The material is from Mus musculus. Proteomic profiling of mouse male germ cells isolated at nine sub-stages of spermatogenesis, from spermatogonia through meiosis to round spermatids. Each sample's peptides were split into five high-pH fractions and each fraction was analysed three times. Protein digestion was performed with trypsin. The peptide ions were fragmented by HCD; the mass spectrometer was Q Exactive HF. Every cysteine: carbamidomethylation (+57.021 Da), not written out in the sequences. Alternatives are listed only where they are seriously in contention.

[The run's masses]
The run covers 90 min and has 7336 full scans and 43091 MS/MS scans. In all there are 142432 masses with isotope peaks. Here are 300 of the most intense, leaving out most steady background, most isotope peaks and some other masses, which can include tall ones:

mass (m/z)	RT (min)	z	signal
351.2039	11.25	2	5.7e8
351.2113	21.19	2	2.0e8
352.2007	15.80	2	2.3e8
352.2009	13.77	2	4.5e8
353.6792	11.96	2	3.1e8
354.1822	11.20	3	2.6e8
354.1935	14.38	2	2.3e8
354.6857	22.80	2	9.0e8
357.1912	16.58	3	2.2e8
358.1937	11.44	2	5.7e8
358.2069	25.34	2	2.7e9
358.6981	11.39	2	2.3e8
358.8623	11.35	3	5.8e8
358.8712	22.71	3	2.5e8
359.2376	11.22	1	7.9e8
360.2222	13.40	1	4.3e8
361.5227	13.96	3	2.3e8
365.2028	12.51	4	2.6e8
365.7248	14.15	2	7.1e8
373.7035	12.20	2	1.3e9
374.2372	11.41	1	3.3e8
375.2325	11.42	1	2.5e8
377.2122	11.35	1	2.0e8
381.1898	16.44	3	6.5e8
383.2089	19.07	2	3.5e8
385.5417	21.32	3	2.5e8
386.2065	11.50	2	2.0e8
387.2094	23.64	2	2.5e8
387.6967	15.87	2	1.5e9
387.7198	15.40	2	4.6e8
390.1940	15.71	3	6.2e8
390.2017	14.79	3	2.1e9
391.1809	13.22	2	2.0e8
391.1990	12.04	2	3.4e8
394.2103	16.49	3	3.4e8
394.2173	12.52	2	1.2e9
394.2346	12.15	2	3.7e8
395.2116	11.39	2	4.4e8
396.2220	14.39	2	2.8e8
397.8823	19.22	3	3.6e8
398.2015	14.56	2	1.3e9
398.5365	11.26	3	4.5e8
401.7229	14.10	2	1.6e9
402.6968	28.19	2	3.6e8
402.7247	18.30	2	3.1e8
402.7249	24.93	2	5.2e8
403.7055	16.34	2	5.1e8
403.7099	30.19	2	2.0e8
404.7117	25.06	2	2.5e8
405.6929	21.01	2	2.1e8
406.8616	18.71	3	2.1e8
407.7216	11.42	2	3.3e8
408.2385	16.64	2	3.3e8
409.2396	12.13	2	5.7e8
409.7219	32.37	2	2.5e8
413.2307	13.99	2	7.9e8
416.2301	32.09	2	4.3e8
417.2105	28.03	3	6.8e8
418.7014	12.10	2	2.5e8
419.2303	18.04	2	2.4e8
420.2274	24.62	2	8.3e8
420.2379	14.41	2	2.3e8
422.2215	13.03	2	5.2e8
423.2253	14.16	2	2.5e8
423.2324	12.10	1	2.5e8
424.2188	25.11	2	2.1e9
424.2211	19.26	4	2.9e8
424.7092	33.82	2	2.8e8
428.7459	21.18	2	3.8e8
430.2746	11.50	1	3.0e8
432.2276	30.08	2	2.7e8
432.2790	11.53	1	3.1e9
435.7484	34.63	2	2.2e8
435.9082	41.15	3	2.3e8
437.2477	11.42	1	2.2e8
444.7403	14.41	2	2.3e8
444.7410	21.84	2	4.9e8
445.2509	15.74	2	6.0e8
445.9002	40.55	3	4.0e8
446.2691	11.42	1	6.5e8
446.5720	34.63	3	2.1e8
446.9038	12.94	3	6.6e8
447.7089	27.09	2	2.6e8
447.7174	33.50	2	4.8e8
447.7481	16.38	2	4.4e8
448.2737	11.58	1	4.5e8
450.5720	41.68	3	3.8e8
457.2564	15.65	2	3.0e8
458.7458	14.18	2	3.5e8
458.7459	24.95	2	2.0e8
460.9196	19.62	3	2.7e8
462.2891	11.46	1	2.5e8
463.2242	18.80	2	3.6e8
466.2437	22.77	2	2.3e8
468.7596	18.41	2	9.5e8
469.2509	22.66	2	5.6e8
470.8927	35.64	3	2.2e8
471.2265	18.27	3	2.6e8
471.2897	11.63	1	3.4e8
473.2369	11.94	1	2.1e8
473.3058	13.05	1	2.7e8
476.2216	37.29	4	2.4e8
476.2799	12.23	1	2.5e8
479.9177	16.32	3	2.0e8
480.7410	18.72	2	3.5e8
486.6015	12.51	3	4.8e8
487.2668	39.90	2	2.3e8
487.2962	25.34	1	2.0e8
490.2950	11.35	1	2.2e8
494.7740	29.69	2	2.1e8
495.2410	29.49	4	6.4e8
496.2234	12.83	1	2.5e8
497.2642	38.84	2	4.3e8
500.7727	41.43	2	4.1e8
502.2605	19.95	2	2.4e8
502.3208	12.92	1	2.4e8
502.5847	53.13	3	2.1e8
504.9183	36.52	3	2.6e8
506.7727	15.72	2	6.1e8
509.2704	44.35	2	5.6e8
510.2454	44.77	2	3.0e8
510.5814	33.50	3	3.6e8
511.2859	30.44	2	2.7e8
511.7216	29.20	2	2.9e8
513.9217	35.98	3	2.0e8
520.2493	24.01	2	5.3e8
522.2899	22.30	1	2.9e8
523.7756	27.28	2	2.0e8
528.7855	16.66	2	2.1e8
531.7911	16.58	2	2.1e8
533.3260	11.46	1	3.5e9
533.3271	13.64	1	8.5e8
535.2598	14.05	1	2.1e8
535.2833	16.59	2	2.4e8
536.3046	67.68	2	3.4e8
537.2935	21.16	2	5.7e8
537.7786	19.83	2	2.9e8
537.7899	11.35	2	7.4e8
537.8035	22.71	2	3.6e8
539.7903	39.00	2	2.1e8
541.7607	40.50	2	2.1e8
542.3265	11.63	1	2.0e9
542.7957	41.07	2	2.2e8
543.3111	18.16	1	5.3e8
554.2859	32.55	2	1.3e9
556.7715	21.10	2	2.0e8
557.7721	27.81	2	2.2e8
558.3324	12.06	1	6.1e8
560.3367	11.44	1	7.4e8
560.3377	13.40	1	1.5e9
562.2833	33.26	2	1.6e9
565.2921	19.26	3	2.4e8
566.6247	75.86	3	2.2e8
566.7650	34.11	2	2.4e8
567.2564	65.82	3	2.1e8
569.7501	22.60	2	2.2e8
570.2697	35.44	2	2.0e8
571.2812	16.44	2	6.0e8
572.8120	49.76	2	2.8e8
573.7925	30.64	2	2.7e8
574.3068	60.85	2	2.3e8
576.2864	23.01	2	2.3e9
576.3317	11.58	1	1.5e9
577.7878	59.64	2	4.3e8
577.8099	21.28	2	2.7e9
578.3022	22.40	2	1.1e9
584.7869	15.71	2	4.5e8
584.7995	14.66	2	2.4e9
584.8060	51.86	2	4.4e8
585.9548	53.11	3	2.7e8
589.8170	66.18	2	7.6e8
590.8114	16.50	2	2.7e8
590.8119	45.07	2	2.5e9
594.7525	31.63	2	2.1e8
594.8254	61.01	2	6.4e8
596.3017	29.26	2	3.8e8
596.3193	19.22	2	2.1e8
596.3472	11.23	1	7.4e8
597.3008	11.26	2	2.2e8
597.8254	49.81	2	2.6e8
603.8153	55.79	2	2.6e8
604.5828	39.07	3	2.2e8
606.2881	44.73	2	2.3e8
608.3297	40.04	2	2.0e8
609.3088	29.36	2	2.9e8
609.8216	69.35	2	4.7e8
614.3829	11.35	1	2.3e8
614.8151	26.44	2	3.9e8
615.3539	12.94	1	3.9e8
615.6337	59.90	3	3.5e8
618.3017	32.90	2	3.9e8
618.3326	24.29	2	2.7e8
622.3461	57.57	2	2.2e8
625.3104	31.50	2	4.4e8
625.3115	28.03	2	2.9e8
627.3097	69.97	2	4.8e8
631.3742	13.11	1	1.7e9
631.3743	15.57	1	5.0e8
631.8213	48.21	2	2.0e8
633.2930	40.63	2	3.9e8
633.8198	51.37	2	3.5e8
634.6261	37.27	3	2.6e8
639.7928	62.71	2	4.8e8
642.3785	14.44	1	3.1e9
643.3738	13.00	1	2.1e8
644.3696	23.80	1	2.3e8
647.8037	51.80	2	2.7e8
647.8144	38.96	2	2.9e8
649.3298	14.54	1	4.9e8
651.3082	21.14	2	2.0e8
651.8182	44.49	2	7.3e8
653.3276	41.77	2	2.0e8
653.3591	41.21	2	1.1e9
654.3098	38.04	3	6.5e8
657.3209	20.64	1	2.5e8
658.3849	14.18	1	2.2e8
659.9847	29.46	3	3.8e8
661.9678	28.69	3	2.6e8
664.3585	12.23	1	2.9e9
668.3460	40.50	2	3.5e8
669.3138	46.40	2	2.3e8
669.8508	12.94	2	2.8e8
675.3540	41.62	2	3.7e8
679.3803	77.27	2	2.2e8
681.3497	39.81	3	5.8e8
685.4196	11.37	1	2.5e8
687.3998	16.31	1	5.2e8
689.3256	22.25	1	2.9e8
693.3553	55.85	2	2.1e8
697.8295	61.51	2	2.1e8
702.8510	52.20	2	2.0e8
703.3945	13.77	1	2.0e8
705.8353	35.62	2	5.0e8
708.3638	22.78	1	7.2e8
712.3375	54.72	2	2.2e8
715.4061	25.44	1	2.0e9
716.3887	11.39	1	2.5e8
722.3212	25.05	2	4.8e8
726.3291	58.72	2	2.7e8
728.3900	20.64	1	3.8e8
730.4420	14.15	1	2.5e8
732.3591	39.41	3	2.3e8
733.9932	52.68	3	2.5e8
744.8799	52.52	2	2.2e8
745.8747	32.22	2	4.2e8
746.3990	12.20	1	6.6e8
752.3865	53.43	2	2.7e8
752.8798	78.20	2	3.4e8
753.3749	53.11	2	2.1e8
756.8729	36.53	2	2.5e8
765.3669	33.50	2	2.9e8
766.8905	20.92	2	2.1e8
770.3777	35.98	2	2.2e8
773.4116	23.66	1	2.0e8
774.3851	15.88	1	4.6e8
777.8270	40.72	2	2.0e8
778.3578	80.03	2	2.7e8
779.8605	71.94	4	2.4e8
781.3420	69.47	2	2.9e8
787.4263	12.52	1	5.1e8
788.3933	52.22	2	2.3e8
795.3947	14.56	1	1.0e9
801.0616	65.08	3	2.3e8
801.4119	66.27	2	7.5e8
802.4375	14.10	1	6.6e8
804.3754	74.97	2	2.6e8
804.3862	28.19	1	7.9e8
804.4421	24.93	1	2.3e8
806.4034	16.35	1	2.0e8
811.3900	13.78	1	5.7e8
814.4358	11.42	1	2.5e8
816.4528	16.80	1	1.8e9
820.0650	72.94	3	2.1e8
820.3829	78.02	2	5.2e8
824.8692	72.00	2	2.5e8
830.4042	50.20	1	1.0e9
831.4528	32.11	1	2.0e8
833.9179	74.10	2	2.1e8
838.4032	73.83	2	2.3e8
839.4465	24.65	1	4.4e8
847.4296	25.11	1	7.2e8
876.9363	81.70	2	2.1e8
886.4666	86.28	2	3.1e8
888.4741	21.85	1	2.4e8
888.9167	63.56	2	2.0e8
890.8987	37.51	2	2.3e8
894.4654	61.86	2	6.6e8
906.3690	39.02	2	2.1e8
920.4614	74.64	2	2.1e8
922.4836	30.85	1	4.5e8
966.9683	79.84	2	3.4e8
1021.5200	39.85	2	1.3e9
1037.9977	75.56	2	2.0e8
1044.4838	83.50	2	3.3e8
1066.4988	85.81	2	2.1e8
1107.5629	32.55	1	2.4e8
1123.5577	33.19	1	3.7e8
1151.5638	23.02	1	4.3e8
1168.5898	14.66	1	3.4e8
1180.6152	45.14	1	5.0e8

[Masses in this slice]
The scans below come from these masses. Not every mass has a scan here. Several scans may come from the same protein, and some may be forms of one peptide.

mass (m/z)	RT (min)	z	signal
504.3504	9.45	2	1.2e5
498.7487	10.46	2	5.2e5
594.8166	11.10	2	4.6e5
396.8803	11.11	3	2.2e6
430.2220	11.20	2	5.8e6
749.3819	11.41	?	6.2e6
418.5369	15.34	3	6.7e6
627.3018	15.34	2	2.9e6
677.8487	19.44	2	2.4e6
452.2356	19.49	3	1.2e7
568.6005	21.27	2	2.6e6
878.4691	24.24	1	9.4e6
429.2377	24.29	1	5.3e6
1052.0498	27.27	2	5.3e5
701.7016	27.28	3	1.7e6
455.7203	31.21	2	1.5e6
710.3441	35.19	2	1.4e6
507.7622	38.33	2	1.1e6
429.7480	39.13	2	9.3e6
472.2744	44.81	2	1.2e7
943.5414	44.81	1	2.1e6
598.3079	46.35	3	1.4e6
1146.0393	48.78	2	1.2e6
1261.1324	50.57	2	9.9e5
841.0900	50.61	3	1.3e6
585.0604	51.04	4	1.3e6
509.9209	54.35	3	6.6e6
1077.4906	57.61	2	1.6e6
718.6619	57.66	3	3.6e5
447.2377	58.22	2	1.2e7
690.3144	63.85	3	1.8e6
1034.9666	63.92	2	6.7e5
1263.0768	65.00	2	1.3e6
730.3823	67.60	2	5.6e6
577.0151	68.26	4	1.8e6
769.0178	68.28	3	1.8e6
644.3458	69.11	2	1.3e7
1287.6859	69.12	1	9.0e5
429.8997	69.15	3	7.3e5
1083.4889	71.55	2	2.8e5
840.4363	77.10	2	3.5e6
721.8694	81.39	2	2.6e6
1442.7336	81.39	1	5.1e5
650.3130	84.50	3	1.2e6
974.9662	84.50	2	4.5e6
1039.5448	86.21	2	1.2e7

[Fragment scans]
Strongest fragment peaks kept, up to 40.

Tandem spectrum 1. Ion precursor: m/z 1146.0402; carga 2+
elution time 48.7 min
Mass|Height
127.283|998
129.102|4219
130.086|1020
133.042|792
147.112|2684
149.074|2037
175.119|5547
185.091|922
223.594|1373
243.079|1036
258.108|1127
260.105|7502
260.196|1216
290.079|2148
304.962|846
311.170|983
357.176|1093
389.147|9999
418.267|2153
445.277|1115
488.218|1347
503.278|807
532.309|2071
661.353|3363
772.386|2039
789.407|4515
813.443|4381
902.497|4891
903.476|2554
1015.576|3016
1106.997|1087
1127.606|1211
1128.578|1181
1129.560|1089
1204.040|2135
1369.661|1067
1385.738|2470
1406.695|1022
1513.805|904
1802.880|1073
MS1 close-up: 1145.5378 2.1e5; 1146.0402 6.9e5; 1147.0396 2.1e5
Candidates, best first:
* MQEVCEQNQQLLQENSAIK picked at isotope +1 (prob. 0.99)
From: Chromosome-associated kinesin KIF4 (Kif4, P33174)
Fragment annotation: 129.102 y1-H2O, 130.086 y1-NH3, 133.042 Imm-C(cam), 147.112 y1, 243.079 b2-NH3, 258.108 int(QE), 260.105 b2, 260.196 y2, 290.079 int(CE), 357.176 int(QEV), 389.147 b3, 418.267 y4, 488.218 b4, 532.309 y5, 661.353 y6, 772.386 y7-NH3, 789.407 y7, 902.497 y8, 1015.576 y9, 1385.738 y12, 1513.805 y13, 1802.880 y15

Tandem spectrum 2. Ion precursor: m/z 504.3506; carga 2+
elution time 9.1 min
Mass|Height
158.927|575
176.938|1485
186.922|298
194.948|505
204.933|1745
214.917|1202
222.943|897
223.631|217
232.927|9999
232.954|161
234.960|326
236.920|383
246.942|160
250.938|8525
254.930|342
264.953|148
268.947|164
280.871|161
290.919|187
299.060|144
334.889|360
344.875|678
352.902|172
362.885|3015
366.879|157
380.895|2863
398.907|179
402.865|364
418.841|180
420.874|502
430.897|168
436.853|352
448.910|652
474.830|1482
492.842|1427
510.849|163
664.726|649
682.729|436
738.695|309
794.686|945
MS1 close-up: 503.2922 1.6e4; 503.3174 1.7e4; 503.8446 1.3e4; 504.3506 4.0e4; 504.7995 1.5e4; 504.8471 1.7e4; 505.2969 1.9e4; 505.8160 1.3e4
Candidates, best first: no peptide assigned

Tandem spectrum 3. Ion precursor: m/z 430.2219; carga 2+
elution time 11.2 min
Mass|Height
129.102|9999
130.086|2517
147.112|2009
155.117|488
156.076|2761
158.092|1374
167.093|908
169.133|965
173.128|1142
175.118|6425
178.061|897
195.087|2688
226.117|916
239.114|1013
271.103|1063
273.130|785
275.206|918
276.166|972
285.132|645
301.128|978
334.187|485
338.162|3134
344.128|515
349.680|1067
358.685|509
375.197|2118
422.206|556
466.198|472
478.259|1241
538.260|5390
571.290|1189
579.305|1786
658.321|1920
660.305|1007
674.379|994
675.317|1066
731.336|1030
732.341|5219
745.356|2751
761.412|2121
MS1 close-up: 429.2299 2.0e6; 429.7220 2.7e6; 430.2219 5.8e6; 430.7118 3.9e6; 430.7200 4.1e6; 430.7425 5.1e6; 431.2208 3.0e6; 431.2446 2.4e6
Candidates, best first:
* KANFKDH (prob. 0.90)
From: Enoyl-CoA hydratase, mitochondrial (Echs1, Q8BH95)
Fragment annotation: 156.076 y1, 271.103 y2, 660.305 y5, 731.336 y6

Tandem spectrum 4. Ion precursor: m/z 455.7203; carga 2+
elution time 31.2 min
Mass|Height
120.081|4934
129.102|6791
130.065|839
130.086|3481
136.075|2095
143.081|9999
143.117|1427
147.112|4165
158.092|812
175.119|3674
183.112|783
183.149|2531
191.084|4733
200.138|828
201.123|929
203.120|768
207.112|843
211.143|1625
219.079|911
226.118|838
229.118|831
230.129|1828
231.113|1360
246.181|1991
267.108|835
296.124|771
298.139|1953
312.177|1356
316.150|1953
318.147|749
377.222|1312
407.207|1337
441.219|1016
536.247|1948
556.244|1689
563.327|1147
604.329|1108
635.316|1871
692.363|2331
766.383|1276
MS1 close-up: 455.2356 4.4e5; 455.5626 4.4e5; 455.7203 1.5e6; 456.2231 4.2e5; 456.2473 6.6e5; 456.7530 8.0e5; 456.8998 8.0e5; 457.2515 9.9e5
Candidates, best first:
* SMESVMVK (prob. 0.99)
From: DNA-directed RNA polymerase II subunit RPB1 (Polr2a, P08775)
Fragment annotation: 129.102 y1-H2O, 130.086 y1-NH3, 147.112 y1, 191.084 a2, 219.079 b2, 246.181 y2, 298.139 int(ESV-H2O), 316.150 int(ESV), 318.147 int(SVM), 377.222 y3, 563.327 y5, 692.363 y6

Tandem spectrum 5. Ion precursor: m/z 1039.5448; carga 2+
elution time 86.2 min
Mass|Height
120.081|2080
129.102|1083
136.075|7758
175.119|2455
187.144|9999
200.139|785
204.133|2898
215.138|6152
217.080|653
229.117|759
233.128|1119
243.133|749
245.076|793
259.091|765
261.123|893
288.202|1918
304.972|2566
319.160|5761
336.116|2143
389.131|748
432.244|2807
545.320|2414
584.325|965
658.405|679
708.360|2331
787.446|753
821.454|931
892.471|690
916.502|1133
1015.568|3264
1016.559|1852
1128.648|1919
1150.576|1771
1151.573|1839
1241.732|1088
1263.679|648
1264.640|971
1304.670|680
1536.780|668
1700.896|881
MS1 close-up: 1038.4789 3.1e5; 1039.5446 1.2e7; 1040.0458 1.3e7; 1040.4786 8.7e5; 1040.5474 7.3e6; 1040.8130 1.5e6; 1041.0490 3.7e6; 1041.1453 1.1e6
Candidates, best first:
* TLYGDTGELIVEELLLN(deam)GK (prob. 0.99)
From: DNA-directed RNA polymerase III subunit RPC3 (Polr3c, Q9D483)
Fragment annotation: 129.102 y1-H2O, 136.075 Imm-Y, 187.144 a2, 204.133 y2, 215.138 b2, 217.080 int(DT), 229.117 int(VE), 243.133 int(EL), 259.091 int(EE), 319.160 y3, 336.116 int(YGD), 432.244 y4, 545.320 y5, 658.405 y6, 787.446 y7, 916.502 y8, 1015.568 y9, 1128.648 y10, 1241.732 y11, 1700.896 y16

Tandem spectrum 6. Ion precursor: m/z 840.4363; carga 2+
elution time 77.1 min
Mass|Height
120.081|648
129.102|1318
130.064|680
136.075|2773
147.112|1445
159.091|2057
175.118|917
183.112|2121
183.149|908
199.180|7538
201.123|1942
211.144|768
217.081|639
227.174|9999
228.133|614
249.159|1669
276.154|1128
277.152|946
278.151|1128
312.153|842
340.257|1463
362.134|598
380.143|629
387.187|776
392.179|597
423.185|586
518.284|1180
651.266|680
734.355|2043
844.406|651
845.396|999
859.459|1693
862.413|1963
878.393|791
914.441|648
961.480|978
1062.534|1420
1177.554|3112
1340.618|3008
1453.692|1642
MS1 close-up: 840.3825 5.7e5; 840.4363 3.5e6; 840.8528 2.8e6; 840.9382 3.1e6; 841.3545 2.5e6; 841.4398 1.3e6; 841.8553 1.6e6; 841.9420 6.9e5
Candidates, best first:
* LLLYDTVQSELEEK (prob. 0.99)
From: Breast cancer metastasis-suppressor 1-like protein (Brms1l, Q3U1T3)
Fragment annotation: 129.102 y1-H2O, 136.075 Imm-Y, 147.112 y1, 183.112 int(TV-H2O), 199.180 a2, 201.123 int(TV), 217.081 int(DT), 227.174 b2, 228.133 int(VQ), 249.159 int(LY-CO), 276.154 y2, 277.152 int(LY), 340.257 b3, 362.134 int(YDT-H2O), 380.143 int(YDT), 387.187 y3-H2O, 392.179 int(LYD), 518.284 y4, 734.355 y6, 844.406 y7-H2O, 862.413 y7, 961.480 y8, 1062.534 y9, 1177.554 y10, 1340.618 y11, 1453.692 y12

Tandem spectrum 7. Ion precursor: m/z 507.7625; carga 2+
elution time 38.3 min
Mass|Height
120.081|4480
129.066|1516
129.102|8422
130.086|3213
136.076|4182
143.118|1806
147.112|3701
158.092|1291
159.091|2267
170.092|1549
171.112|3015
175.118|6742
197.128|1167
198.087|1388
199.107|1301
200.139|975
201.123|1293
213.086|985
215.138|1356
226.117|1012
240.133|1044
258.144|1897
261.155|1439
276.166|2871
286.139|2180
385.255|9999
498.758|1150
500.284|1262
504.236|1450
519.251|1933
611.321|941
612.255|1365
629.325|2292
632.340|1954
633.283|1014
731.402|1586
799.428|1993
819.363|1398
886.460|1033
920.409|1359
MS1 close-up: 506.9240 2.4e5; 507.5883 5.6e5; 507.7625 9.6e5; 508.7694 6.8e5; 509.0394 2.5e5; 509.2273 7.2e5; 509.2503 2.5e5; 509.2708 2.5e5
Candidates, best first:
* QSGLEDPLR (prob. 0.99)
From: DNA excision repair protein ERCC-8 (Ercc8, Q8CFD5)
Fragment annotation: 158.092 y1-NH3, 175.118 y1, 198.087 b2-H2O, 240.133 int(SGL-H2O), 258.144 int(SGL), 385.255 y3, 498.758 precursor-H2O++, 500.284 y4, 612.255 b6-H2O, 629.325 y5, 799.428 y7, 886.460 y8

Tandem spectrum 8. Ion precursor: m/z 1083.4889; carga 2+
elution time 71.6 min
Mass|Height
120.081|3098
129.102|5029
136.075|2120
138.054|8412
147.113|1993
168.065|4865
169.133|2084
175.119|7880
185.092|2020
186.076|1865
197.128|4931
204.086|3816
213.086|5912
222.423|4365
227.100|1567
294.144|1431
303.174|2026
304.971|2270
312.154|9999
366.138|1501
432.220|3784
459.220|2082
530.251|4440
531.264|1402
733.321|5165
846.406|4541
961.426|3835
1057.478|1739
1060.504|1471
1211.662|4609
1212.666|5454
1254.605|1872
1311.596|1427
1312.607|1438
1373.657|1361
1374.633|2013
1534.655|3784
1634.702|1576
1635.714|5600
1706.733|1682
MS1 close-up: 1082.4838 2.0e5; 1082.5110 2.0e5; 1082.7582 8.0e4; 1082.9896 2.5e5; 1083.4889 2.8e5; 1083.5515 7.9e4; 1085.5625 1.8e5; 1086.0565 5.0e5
Candidates, best first: not identified

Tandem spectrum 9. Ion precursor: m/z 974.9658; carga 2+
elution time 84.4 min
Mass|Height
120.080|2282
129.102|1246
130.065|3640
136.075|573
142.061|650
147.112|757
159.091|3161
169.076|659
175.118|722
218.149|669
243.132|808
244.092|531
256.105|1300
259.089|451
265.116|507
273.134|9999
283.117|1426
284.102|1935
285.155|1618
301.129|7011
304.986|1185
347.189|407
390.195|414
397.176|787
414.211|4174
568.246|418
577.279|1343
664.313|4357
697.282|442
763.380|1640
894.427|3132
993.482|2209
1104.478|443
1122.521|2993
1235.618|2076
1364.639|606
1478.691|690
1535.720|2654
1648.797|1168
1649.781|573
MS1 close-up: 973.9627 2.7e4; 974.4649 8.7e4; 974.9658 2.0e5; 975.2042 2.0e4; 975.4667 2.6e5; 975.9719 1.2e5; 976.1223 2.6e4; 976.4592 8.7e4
Candidates, best first:
* NWLGNEIEVMVSTEEAK (prob. 0.99)
From: Chromosome-associated kinesin KIF4 (Kif4, P33174)
Fragment annotation: 129.102 y1-H2O, 147.112 y1, 159.091 Imm-W, 218.149 y2, 243.132 int(EI), 244.092 int(NE), 259.089 int(EE), 273.134 a2, 283.117 b2-H2O, 284.102 b2-NH3, 285.155 int(LGN), 301.129 b2, 347.189 y3, 414.211 b3, 568.246 b5-NH3, 577.279 y5, 664.313 y6, 697.282 b6-NH3, 763.380 y7, 894.427 y8, 993.482 y9, 1122.521 y10, 1235.618 y11, 1364.639 y12, 1478.691 y13, 1535.720 y14, 1648.797 y15

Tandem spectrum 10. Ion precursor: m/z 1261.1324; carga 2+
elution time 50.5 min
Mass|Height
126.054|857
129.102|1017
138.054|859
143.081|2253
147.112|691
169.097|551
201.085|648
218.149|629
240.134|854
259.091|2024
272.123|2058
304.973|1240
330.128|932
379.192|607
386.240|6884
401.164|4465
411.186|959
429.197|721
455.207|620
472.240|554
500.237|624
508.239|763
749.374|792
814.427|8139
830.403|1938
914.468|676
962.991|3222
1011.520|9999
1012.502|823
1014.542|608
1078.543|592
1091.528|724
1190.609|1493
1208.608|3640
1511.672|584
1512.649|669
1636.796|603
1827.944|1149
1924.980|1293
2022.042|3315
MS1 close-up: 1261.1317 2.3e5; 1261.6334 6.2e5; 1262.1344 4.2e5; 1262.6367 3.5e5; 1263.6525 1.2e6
Candidates, best first:
* AAEEVPPPSEGLASTATVPETTPAAK (prob. 0.90)
From: Protein CASC3 (Casc3, Q8K3W3)
Fragment annotation: 129.102 y1-H2O, 143.081 b2, 147.112 y1, 169.097 int(PA), 201.085 int(AE), 218.149 y2, 240.134 int(PAA), 259.091 int(EE), 272.123 b3, 330.128 int(AEE), 386.240 y4, 401.164 b4, 411.186 int(PPSE), 429.197 int(AEEV), 472.240 a5, 500.237 b5, 508.239 int(PPPSE), 814.427 y8, 914.468 y19++, 962.991 y20++, 1011.520 y21++, 1014.542 y10, 1827.944 y19, 1924.980 y20, 2022.042 y21

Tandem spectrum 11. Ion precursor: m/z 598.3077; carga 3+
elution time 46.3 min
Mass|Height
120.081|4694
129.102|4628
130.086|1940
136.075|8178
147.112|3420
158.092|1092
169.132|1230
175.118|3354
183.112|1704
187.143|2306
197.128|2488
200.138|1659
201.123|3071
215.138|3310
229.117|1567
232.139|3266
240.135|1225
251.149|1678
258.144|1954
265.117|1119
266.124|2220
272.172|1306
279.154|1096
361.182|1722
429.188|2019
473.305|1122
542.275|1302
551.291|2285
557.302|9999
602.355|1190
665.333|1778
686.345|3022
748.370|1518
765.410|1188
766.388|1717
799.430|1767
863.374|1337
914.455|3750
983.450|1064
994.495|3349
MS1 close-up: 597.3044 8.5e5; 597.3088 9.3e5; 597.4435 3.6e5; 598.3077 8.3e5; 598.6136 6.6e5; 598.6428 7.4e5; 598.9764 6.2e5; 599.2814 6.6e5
Candidates, best first:
* IHGSGVNTLDIEPVEGR (prob. 0.99)
From: DNA excision repair protein ERCC-8 (Ercc8, Q8CFD5)
Fragment annotation: 158.092 y1-NH3, 169.132 int(PV-CO), 175.118 y1, 187.143 int(TL-CO), 197.128 int(PV), 201.123 int(LD-CO), 215.138 int(TL), 229.117 int(LD), 232.139 y2, 251.149 b2, 279.154 y5++, 361.182 y3, 551.291 b6, 557.302 y5, 665.333 b7, 686.345 y6, 748.370 b8-H2O, 766.388 b8, 799.430 y7, 914.455 y8, 994.495 b10

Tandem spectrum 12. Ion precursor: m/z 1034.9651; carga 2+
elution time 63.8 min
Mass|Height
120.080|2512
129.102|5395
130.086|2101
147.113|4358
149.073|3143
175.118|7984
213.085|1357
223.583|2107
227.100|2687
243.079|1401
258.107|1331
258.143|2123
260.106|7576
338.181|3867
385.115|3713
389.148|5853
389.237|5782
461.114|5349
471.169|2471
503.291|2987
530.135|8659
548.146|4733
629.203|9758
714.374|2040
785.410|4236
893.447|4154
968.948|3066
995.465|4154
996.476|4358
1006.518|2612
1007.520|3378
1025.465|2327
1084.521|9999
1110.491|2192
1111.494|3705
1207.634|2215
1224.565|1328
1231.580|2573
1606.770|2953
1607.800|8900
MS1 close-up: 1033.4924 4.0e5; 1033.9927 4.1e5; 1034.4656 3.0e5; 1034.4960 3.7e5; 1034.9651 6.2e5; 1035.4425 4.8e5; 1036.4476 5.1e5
Candidates, best first:
* MPEEDNKIDHFIMEYR picked at isotope +2 (prob. 0.60)
* MPEEDN(deam)KIDHFIMEYR picked at isotope +1 (prob. 0.15)
* other (prob. 0.25)
The extra dalton could be deamidation or an isotope peak.
From: FSD1-like protein (Fsd1l, Q8BYN5), if the peptide is right
Fragment annotation (best match): 120.080 Imm-F, 175.118 y1, 338.181 y2, 995.465 y7, 996.476 y7 isotope, 1025.465 precursor-NH3++, 1110.491 y8, 1111.494 y8 isotope

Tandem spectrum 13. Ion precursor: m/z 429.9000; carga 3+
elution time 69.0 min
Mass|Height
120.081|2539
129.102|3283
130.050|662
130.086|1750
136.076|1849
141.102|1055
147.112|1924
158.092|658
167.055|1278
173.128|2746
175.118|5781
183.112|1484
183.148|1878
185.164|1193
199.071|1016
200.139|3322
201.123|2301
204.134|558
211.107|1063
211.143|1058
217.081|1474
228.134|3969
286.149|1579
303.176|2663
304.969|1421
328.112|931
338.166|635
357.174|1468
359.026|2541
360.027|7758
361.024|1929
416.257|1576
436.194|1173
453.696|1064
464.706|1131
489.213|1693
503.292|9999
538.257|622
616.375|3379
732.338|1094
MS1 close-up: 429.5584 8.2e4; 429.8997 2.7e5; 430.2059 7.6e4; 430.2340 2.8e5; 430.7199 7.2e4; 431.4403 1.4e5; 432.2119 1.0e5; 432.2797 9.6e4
Candidates, best first:
* NLESEVLSLQR (prob. 0.99)
From: Chromosome-associated kinesin KIF4 (Kif4, P33174)
Fragment annotation: 158.092 y1-NH3, 173.128 int(LS-CO), 175.118 y1, 183.112 int(LS-H2O), 199.071 int(ES-H2O), 200.139 a2, 201.123 int(LS), 211.107 b2-NH3, 217.081 int(ES), 228.134 b2, 286.149 y2-NH3, 303.176 y2, 357.174 b3, 416.257 y3, 503.292 y4, 616.375 y5

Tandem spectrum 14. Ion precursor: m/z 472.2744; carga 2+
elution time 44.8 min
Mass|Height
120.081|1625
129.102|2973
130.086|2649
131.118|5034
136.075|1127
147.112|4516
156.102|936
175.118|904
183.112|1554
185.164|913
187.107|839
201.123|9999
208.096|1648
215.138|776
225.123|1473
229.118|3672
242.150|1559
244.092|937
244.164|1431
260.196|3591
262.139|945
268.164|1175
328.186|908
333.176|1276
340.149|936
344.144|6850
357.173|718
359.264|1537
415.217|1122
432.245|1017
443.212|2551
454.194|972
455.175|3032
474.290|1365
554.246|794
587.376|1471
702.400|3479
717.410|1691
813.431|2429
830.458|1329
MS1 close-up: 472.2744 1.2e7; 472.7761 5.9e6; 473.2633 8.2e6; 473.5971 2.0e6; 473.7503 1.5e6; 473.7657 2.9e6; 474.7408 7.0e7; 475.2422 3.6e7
Candidates, best first:
* LQDLDVIK (prob. 0.99)
From: E3 ubiquitin-protein ligase HERC2 (Herc2, Q4U2R1)
Fragment annotation: 129.102 y1-H2O, 130.086 y1-NH3, 147.112 y1, 225.123 b2-NH3, 242.150 b2, 260.196 y2, 328.186 int(LDV), 340.149 b3-NH3, 344.144 int(DLD), 357.173 b3, 359.264 y3, 443.212 int(DLDV), 474.290 y4, 587.376 y5, 702.400 y6, 813.431 y7-NH3, 830.458 y7

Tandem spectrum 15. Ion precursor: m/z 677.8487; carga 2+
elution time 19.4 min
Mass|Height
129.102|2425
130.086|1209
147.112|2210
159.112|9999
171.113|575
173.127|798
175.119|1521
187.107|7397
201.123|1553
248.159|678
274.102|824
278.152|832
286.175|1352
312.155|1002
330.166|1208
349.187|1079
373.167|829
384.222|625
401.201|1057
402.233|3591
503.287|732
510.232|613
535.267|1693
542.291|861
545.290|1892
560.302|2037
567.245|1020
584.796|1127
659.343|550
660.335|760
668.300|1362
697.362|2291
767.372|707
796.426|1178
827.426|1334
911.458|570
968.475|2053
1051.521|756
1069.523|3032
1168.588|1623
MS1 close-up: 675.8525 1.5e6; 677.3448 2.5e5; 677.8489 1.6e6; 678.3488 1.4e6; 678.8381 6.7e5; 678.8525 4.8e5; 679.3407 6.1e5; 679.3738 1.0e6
Candidates, best first:
* SVVTGDVHGTPGTK (prob. 0.99)
From: E3 ubiquitin-protein ligase HERC2 (Herc2, Q4U2R1)
Fragment annotation: 129.102 y1-H2O, 130.086 y1-NH3, 147.112 y1, 159.112 a2, 173.127 int(VT-CO), 187.107 b2, 201.123 int(VT), 248.159 y2, 274.102 int(TGD), 286.175 b3, 349.187 y7++, 384.222 y4-H2O, 402.233 y4, 503.287 y5, 535.267 y11++, 542.291 y6-H2O, 560.302 y6, 584.796 y12++, 697.362 y7, 796.426 y8, 911.458 y9, 968.475 y10, 1051.521 y11-H2O, 1069.523 y11, 1168.588 y12

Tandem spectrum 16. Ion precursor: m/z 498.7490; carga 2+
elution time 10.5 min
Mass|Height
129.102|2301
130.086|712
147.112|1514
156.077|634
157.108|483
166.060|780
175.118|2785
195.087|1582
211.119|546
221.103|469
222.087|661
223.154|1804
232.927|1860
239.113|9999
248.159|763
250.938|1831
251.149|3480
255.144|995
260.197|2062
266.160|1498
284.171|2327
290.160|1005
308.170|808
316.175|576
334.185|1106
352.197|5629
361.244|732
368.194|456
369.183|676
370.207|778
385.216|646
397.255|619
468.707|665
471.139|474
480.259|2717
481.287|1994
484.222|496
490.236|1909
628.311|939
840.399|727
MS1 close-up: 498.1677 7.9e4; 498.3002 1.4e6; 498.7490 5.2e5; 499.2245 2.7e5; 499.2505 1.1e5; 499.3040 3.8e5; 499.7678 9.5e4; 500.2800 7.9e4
Candidates, best first:
* RPDTSHQR (prob. 0.90)
From: SMC5-SMC6 complex localization factor protein 2 (Slf2, Q6P9P0)
Fragment annotation: 157.108 y1-H2O, 175.118 y1, 369.183 b3, 490.236 precursor-NH3++, 628.311 y5, 840.399 y7

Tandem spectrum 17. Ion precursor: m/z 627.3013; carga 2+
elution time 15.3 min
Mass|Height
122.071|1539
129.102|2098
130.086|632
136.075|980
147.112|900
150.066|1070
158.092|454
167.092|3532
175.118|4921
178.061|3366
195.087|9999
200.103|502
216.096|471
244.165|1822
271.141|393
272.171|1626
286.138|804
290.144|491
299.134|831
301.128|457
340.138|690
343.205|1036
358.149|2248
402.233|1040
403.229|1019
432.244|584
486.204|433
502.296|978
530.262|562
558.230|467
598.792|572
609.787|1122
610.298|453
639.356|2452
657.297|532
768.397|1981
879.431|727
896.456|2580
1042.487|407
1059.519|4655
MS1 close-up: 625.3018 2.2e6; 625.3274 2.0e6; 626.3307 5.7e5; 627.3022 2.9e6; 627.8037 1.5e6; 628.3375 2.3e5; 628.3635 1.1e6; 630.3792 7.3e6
Candidates, best first:
* GHYQEHVIDR (prob. 0.99)
From: Scaffold attachment factor B2 (Safb2, Q80YR5)
Fragment annotation: 136.075 Imm-Y, 158.092 y1-NH3, 167.092 a2, 175.118 y1, 195.087 b2, 290.144 y2, 301.128 int(HY), 340.138 b3-H2O, 358.149 b3, 403.229 y3, 486.204 b4, 502.296 y4, 530.262 y8++, 558.230 int(HYQE), 598.792 y9++, 639.356 y5, 768.397 y6, 879.431 y7-NH3, 896.456 y7, 1042.487 y8-NH3, 1059.519 y8

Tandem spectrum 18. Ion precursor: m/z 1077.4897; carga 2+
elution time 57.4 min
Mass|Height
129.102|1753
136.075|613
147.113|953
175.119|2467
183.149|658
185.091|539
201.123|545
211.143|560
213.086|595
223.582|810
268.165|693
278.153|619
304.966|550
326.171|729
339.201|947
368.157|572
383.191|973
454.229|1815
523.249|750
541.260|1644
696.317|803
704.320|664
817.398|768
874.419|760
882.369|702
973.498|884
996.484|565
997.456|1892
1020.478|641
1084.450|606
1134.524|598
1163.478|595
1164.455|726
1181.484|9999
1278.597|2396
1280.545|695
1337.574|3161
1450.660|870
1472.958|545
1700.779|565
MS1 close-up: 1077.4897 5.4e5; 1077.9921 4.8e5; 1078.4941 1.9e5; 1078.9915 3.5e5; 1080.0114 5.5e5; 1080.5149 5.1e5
Candidates, best first:
* DPLGASYLGVPSDADSSSSSNK (prob. 0.99)
From: E3 ubiquitin-protein ligase HERC2 (Herc2, Q4U2R1)
Fragment annotation: 129.102 y1-H2O, 136.075 Imm-Y, 147.113 y1, 183.149 int(PL-CO), 185.091 a2, 211.143 int(PL), 213.086 b2, 268.165 int(PLG), 326.171 b3, 339.201 int(PLGA), 383.191 b4, 454.229 b5, 523.249 b6-H2O, 541.260 b6, 696.317 y7, 704.320 b7, 817.398 b8, 874.419 b9, 882.369 y9, 973.498 b10, 1084.450 y11, 1163.478 y12-H2O, 1164.455 y12-NH3, 1181.484 y12, 1280.545 y13, 1337.574 y14, 1450.660 y15, 1700.779 y17

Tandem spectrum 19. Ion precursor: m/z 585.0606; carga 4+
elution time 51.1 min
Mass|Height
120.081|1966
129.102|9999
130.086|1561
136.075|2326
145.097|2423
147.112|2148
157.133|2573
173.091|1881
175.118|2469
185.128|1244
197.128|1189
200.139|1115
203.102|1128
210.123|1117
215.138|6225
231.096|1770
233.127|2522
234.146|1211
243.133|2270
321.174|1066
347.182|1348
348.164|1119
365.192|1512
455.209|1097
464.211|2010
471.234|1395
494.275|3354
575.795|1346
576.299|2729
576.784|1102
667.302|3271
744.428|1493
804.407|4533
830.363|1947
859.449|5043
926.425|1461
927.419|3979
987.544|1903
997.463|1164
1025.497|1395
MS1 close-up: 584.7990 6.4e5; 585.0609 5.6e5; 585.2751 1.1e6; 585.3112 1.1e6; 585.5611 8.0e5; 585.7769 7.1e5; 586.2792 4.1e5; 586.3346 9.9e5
Candidates, best first:
* IETELKEELVKVEQQHQEK (prob. 0.60)
* other (prob. 0.40)
From: Chromosome-associated kinesin KIF4 (Kif4, P33174), if the peptide is right
Fragment annotation: 129.102 y1-H2O, 130.086 y1-NH3, 147.112 y1, 215.138 a2, 243.133 b2, 455.209 b4-H2O, 926.425 y7, 1025.497 y8

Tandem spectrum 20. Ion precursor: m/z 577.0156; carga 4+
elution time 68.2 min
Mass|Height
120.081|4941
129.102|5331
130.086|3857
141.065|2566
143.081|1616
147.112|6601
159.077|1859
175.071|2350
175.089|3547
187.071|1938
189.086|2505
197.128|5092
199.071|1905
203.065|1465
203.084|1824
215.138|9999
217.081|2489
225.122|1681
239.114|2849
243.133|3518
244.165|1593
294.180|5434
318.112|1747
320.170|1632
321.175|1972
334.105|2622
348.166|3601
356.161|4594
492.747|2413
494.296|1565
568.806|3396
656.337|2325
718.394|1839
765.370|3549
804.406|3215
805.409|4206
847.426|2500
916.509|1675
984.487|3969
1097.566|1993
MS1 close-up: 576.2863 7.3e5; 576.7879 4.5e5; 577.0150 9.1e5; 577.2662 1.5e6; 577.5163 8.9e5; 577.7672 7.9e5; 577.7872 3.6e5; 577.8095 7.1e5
Candidates, best first:
* ELMADSESMDVLHESHSIFK (prob. 0.99)
From: E3 ubiquitin-protein ligase HERC2 (Herc2, Q4U2R1)
Fragment annotation: 120.081 Imm-F, 129.102 y1-H2O, 130.086 y1-NH3, 147.112 y1, 159.077 int(AD-CO), 175.071 int(DS-CO), 175.089 int(MA-CO), 187.071 int(AD), 189.086 int(SE-CO), 199.071 int(SE-H2O), 203.065 int(DS), 203.084 int(MA), 215.138 a2, 217.081 int(SE), 225.122 b2-H2O, 243.133 b2, 294.180 y2, 318.112 int(MAD), 334.105 int(SMD), 356.161 b3-H2O, 492.747 y8++, 494.296 y4, 656.337 y11++, 765.370 y13++, 847.426 y7, 984.487 y8, 1097.566 y9

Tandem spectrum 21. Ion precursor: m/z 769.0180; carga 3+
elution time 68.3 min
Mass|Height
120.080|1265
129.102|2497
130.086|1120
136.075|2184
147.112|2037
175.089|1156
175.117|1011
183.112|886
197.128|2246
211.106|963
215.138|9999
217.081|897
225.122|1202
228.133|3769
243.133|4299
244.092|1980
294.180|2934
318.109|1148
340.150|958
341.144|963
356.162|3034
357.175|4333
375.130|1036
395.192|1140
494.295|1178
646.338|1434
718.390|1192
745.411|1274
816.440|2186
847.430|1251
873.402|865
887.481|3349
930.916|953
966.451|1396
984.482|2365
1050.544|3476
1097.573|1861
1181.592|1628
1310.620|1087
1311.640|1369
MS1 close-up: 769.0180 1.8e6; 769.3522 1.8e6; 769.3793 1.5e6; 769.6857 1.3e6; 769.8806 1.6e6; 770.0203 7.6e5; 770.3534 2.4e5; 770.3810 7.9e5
Same neutral mass as scan 20, in a different charge state and at about the same time. The peaks in common include scan 20's b2, y1, y2, y4, y7, y8 and y9.
Candidates, best first:
* ELMADSESMDVLHESHSIFK (prob. 0.99)
From: E3 ubiquitin-protein ligase HERC2 (Herc2, Q4U2R1)
Fragment annotation: 120.080 Imm-F, 129.102 y1-H2O, 130.086 y1-NH3, 147.112 y1, 215.138 a2, 217.081 int(SE), 225.122 b2-H2O, 243.133 b2, 294.180 y2, 318.109 int(MAD), 356.162 b3-H2O, 494.295 y4, 718.390 y6, 847.430 y7, 873.402 y15++, 930.916 y16++, 966.451 y17++, 984.482 y8, 1097.573 y9

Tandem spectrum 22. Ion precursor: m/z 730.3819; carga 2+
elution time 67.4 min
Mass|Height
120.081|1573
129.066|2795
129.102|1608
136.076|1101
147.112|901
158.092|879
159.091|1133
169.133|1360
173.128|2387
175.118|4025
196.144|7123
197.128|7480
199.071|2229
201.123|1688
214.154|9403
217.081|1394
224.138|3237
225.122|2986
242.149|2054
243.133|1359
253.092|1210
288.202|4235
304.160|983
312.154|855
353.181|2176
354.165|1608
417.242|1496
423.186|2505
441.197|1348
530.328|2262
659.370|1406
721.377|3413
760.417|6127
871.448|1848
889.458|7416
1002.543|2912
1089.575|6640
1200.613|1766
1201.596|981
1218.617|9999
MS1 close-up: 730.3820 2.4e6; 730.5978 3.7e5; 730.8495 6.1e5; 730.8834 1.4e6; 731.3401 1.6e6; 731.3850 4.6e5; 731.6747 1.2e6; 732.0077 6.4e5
Candidates, best first:
* QIESLETELELR (prob. 0.99)
From: Chromosome-associated kinesin KIF4 (Kif4, P33174)
Fragment annotation: 158.092 y1-NH3, 173.128 int(SL-CO), 175.118 y1, 199.071 int(ES-H2O), 201.123 int(SL), 214.154 a2, 217.081 int(ES), 224.138 b2-H2O, 225.122 b2-NH3, 242.149 b2, 243.133 int(IE), 288.202 y2, 353.181 b3-H2O, 354.165 b3-NH3, 417.242 y3, 441.197 b4-NH3, 530.328 y4, 659.370 y5, 721.377 precursor-H2O++, 760.417 y6, 871.448 y7-H2O, 889.458 y7, 1002.543 y8, 1089.575 y9, 1200.613 y10-H2O, 1201.596 y10-NH3, 1218.617 y10

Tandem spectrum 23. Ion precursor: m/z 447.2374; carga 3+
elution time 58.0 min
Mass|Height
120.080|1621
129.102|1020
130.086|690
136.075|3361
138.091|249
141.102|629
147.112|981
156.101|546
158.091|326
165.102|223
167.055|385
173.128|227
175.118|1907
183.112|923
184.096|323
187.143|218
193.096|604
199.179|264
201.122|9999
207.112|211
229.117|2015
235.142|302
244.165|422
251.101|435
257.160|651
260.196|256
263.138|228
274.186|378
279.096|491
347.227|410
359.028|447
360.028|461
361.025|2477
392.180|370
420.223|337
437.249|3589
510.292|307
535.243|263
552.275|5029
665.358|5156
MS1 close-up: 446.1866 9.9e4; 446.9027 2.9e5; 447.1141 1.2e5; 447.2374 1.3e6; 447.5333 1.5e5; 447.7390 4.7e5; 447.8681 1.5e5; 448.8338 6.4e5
Candidates, best first: no reliable match

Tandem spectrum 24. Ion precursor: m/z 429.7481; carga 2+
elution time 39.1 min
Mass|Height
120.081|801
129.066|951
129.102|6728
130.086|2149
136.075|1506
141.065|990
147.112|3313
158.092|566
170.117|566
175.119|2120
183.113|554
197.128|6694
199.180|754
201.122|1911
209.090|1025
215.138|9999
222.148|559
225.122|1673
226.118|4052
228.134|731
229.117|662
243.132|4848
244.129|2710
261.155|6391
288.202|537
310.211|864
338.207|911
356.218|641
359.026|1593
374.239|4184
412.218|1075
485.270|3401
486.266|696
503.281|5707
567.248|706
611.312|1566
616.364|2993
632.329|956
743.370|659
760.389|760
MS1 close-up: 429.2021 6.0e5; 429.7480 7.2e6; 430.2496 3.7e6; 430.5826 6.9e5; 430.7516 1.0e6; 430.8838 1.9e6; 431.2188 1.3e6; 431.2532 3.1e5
Candidates, best first:
* ELIELNK (prob. 0.99)
From: Chromosome-associated kinesin KIF4 (Kif4, P33174)
Fragment annotation: 129.102 y1-H2O, 130.086 y1-NH3, 147.112 y1, 215.138 a2, 225.122 b2-H2O, 228.134 int(LN), 243.132 b2, 244.129 y2-NH3, 261.155 y2, 338.207 b3-H2O, 356.218 b3, 374.239 y3, 485.270 y4-H2O, 503.281 y4, 616.364 y5

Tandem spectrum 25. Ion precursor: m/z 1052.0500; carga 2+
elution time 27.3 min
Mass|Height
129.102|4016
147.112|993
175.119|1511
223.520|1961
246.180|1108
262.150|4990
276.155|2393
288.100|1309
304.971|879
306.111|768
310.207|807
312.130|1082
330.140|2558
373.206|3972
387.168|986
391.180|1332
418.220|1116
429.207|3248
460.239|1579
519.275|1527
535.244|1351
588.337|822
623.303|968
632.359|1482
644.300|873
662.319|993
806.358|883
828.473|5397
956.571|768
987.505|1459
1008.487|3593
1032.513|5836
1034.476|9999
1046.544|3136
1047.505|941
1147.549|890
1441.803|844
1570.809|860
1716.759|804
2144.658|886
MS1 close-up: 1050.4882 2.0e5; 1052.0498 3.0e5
Candidates, best first:
* MSSVKEEQDIKPVIKDEK (prob. 0.99)
From: Scaffold attachment factor B2 (Safb2, Q80YR5)
Fragment annotation: 129.102 y1-H2O, 147.112 y1, 276.155 y2, 288.100 b3-H2O, 306.111 b3, 387.168 b4-H2O, 391.180 y3, 519.275 y4, 632.359 y5, 644.300 b6-H2O, 662.319 b6, 828.473 y7, 956.571 y8, 1441.803 y12, 1570.809 y13

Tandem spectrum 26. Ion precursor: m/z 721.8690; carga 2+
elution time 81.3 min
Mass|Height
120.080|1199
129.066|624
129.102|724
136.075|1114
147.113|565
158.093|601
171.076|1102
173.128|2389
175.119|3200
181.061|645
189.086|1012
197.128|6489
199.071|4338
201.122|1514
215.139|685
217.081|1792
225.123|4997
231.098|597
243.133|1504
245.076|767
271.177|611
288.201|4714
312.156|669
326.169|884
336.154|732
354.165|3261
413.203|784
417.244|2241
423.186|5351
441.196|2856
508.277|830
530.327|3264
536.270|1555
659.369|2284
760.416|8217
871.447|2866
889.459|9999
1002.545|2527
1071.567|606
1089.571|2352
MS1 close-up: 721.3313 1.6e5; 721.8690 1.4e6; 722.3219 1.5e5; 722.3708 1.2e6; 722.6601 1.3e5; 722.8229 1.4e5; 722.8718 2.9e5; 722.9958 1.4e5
Relative to scan 22, this peptide measures about 17.03 Da lighter. Recurring here: that scan's y2, y3, y4, y5, y6, y7, y8 and y9. Moved by the same mass: scan 22's b2 to 225.123.
Candidates, best first:
* (pyro)-QIESLETELELR (prob. 0.99)
From: Chromosome-associated kinesin KIF4 (Kif4, P33174)
Fragment annotation: 158.093 y1-NH3, 173.128 int(SL-CO), 175.119 y1, 189.086 int(ES-CO), 197.128 a2, 199.071 int(ES-H2O), 201.122 int(SL), 215.139 int(IE-CO), 217.081 int(ES), 225.123 b2, 231.098 int(ET), 243.133 int(IE), 271.177 y2-NH3, 288.201 y2, 326.169 a3, 336.154 b3-H2O, 354.165 b3, 413.203 a4, 417.244 y3, 423.186 b4-H2O, 441.196 b4, 530.327 y4, 536.270 b5-H2O, 659.369 y5, 760.416 y6, 871.447 y7-H2O, 889.459 y7, 1002.545 y8, 1071.567 y9-H2O, 1089.571 y9

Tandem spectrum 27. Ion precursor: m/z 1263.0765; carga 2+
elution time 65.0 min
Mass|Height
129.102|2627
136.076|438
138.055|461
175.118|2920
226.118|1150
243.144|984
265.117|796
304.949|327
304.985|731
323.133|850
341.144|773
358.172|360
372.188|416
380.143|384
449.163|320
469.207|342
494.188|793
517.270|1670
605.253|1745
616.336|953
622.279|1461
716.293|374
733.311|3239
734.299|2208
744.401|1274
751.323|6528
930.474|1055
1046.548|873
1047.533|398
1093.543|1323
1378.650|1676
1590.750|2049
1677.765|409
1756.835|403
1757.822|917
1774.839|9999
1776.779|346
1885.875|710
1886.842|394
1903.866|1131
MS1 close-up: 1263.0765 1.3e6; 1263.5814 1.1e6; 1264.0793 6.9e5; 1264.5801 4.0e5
Candidates, best first:
* YTDNKEPSPDDGIYWQVNLDR (prob. 0.99)
From: DNA-directed RNA polymerase III subunit RPC3 (Polr3c, Q9D483)
Fragment annotation: 136.076 Imm-Y, 175.118 y1, 243.144 int(NK), 265.117 b2, 358.172 int(DNK), 372.188 int(NKE), 380.143 b3, 494.188 b4, 517.270 y4, 605.253 b5-NH3, 616.336 y5, 622.279 b5, 733.311 b6-H2O, 734.299 b6-NH3, 744.401 y6, 751.323 b6, 930.474 y7, 1093.543 y8, 1378.650 y11, 1590.750 y13, 1677.765 y14, 1756.835 y15-H2O, 1757.822 y15-NH3, 1774.839 y15, 1885.875 y16-H2O, 1886.842 y16-NH3, 1903.866 y16

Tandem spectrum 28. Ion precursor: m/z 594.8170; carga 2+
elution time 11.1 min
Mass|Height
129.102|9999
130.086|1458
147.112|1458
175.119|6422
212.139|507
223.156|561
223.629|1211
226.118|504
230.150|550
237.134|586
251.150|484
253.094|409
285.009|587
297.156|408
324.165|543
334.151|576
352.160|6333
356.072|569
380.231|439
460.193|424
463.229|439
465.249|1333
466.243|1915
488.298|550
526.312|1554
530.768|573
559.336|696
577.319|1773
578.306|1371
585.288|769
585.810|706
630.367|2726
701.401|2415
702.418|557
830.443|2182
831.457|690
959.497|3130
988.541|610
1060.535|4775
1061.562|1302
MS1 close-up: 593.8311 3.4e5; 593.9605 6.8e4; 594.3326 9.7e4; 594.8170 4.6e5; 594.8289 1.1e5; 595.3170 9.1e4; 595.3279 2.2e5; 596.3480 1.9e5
Candidates, best first:
* KTEEAAAANKR (prob. 0.99)
From: Chromosome-associated kinesin KIF4 (Kif4, P33174)
Fragment annotation: 175.119 y1, 212.139 b2-H2O, 230.150 b2, 488.298 y4, 530.768 y10++, 559.336 y5, 585.810 precursor-H2O++, 630.367 y6, 701.401 y7, 830.443 y8, 959.497 y9, 1060.535 y10

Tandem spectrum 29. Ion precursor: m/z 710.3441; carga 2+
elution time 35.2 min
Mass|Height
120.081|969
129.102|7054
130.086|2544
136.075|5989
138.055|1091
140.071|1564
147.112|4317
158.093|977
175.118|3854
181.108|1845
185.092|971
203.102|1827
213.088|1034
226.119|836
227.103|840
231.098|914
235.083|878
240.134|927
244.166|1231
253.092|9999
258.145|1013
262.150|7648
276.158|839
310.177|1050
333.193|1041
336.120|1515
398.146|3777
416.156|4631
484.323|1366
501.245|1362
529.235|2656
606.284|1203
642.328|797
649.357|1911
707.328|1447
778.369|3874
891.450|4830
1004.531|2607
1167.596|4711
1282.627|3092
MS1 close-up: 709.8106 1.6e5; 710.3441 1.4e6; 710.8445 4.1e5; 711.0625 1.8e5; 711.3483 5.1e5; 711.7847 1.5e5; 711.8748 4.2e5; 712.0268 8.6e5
Candidates, best first:
* HDYILATASADSR (prob. 0.99)
From: DNA excision repair protein ERCC-8 (Ercc8, Q8CFD5)
Fragment annotation: 136.075 Imm-Y, 158.093 y1-NH3, 175.118 y1, 235.083 b2-H2O, 253.092 b2, 262.150 y2, 398.146 b3-H2O, 416.156 b3, 501.245 a4, 529.235 b4, 606.284 y6, 642.328 b5, 707.328 y7, 778.369 y8, 891.450 y9, 1004.531 y10, 1167.596 y11, 1282.627 y12

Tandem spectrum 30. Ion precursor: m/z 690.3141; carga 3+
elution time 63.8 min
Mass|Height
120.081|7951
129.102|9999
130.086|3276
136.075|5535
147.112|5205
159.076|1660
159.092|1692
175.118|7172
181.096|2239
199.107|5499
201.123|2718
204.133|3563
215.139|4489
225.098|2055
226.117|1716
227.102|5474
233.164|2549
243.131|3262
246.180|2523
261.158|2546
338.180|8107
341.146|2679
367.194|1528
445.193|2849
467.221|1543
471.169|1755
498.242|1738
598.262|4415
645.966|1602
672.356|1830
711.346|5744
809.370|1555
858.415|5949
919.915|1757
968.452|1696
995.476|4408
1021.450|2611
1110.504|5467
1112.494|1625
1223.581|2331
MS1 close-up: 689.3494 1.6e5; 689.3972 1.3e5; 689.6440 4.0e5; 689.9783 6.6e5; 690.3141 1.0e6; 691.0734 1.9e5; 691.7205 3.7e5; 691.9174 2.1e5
Candidates, best first:
* MPEEDNKIDHFIMEYR picked at isotope +2 (prob. 0.99)
From: FSD1-like protein (Fsd1l, Q8BYN5)
Fragment annotation: 120.081 Imm-F, 136.075 Imm-Y, 175.118 y1, 199.107 int(PE-CO), 227.102 int(PE), 233.164 int(FI-CO), 261.158 int(FI), 338.180 y2, 467.221 y3, 471.169 int(PEED), 498.242 y7++, 598.262 y4, 645.966 y15+++, 711.346 y5, 858.415 y6, 919.915 y14++, 968.452 y15++, 995.476 y7, 1110.504 y8, 1223.581 y9

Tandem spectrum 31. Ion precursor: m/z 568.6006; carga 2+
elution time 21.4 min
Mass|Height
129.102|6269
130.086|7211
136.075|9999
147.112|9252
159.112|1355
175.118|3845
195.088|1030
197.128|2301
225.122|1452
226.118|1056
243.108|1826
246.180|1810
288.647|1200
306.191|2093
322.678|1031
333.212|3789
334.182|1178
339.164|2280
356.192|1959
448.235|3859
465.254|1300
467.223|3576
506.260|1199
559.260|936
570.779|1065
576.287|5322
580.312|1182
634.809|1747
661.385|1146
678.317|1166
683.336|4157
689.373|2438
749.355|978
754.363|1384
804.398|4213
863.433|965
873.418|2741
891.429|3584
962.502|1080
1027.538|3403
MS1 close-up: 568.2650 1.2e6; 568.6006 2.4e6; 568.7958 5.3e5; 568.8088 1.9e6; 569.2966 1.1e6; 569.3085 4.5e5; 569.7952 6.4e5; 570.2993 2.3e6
Candidates, best first: unknown

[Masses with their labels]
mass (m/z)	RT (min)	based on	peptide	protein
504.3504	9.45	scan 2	unknown	-
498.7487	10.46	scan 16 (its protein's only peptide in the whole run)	RPDTSHQR	Slf2 (rests on one peptide)
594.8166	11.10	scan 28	KTEEAAAANKR	Kif4
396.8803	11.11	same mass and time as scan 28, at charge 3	KTEEAAAANKR	Kif4
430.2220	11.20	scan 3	KANFKDH	Echs1
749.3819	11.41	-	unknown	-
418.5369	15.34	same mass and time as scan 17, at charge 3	GHYQEHVIDR	Safb2
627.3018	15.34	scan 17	GHYQEHVIDR	Safb2
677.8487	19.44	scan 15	SVVTGDVHGTPGTK	Herc2
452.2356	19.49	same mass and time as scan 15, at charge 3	SVVTGDVHGTPGTK	Herc2
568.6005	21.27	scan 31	unknown	-
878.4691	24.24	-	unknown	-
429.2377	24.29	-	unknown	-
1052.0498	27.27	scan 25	MSSVKEEQDIKPVIKDEK	Safb2
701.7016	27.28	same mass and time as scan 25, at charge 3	MSSVKEEQDIKPVIKDEK	Safb2
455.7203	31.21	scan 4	SMESVMVK	Polr2a
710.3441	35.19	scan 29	HDYILATASADSR	Ercc8
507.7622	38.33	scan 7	QSGLEDPLR	Ercc8
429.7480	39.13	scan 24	ELIELNK	Kif4
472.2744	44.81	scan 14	LQDLDVIK	Herc2
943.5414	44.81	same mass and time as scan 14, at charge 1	LQDLDVIK	Herc2
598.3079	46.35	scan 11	IHGSGVNTLDIEPVEGR	Ercc8
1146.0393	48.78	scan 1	MQEVCEQNQQLLQENSAIK picked at isotope +1	Kif4
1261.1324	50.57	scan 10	AAEEVPPPSEGLASTATVPETTPAAK	Casc3
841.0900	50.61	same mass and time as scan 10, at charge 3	AAEEVPPPSEGLASTATVPETTPAAK	Casc3
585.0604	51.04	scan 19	IETELKEELVKVEQQHQEK (uncertain)	Kif4, if the peptide is right
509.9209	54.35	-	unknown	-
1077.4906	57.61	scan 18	DPLGASYLGVPSDADSSSSSNK	Herc2
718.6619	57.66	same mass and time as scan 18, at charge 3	DPLGASYLGVPSDADSSSSSNK	Herc2
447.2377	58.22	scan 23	unknown	-
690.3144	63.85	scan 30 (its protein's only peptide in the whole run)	MPEEDNKIDHFIMEYR picked at isotope +2	Fsd1l (rests on one peptide)
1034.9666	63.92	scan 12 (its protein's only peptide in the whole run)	MPEEDNKIDHFIMEYR picked at isotope +2 (uncertain)	Fsd1l, if the peptide is right (rests on one peptide)
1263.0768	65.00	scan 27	YTDNKEPSPDDGIYWQVNLDR	Polr3c
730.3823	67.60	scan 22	QIESLETELELR	Kif4
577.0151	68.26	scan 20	ELMADSESMDVLHESHSIFK	Herc2
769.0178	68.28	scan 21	ELMADSESMDVLHESHSIFK	Herc2
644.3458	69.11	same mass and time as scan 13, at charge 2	NLESEVLSLQR	Kif4
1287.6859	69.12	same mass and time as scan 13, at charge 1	NLESEVLSLQR	Kif4
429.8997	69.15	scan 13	NLESEVLSLQR	Kif4
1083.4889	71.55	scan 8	unknown	-
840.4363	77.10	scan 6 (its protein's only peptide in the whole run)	LLLYDTVQSELEEK	Brms1l (rests on one peptide)
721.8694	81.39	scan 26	(pyro)-QIESLETELELR	Kif4
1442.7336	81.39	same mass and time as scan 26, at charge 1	(pyro)-QIESLETELELR	Kif4
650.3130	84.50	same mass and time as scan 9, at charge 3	NWLGNEIEVMVSTEEAK	Kif4
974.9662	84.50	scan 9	NWLGNEIEVMVSTEEAK	Kif4
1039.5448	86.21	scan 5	TLYGDTGELIVEELLLN(deam)GK	Polr3c

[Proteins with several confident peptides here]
- Scans 1, 9, 13, 22, 24, 26 and 28: 6 peptides of Chromosome-associated kinesin KIF4 (Kif4, P33174). These scans cover residues 526-532, 564-574, 704-714, 746-762, 820-831 and 974-992 of its 1231 residues. Scan 19 may belong here too.
- Scans 5 and 27: 2 peptides of DNA-directed RNA polymerase III subunit RPC3 (Polr3c, Q9D483). These scans cover residues 97-115 and 220-240 of its 533 residues.
- Scans 7, 11 and 29: 3 peptides of DNA excision repair protein ERCC-8 (Ercc8, Q8CFD5). These scans cover residues 9-17, 41-57 and 198-210 of its 397 residues.
- Scans 14, 15, 18, 20 and 21: 4 peptides of E3 ubiquitin-protein ligase HERC2 (Herc2, Q4U2R1). These scans cover residues 264-277, 655-662, 3346-3367 and 3909-3928 of its 4836 residues.
- Scans 17 and 25: 2 peptides of Scaffold attachment factor B2 (Safb2, Q80YR5). These scans cover residues 425-442 and 816-825 of its 991 residues.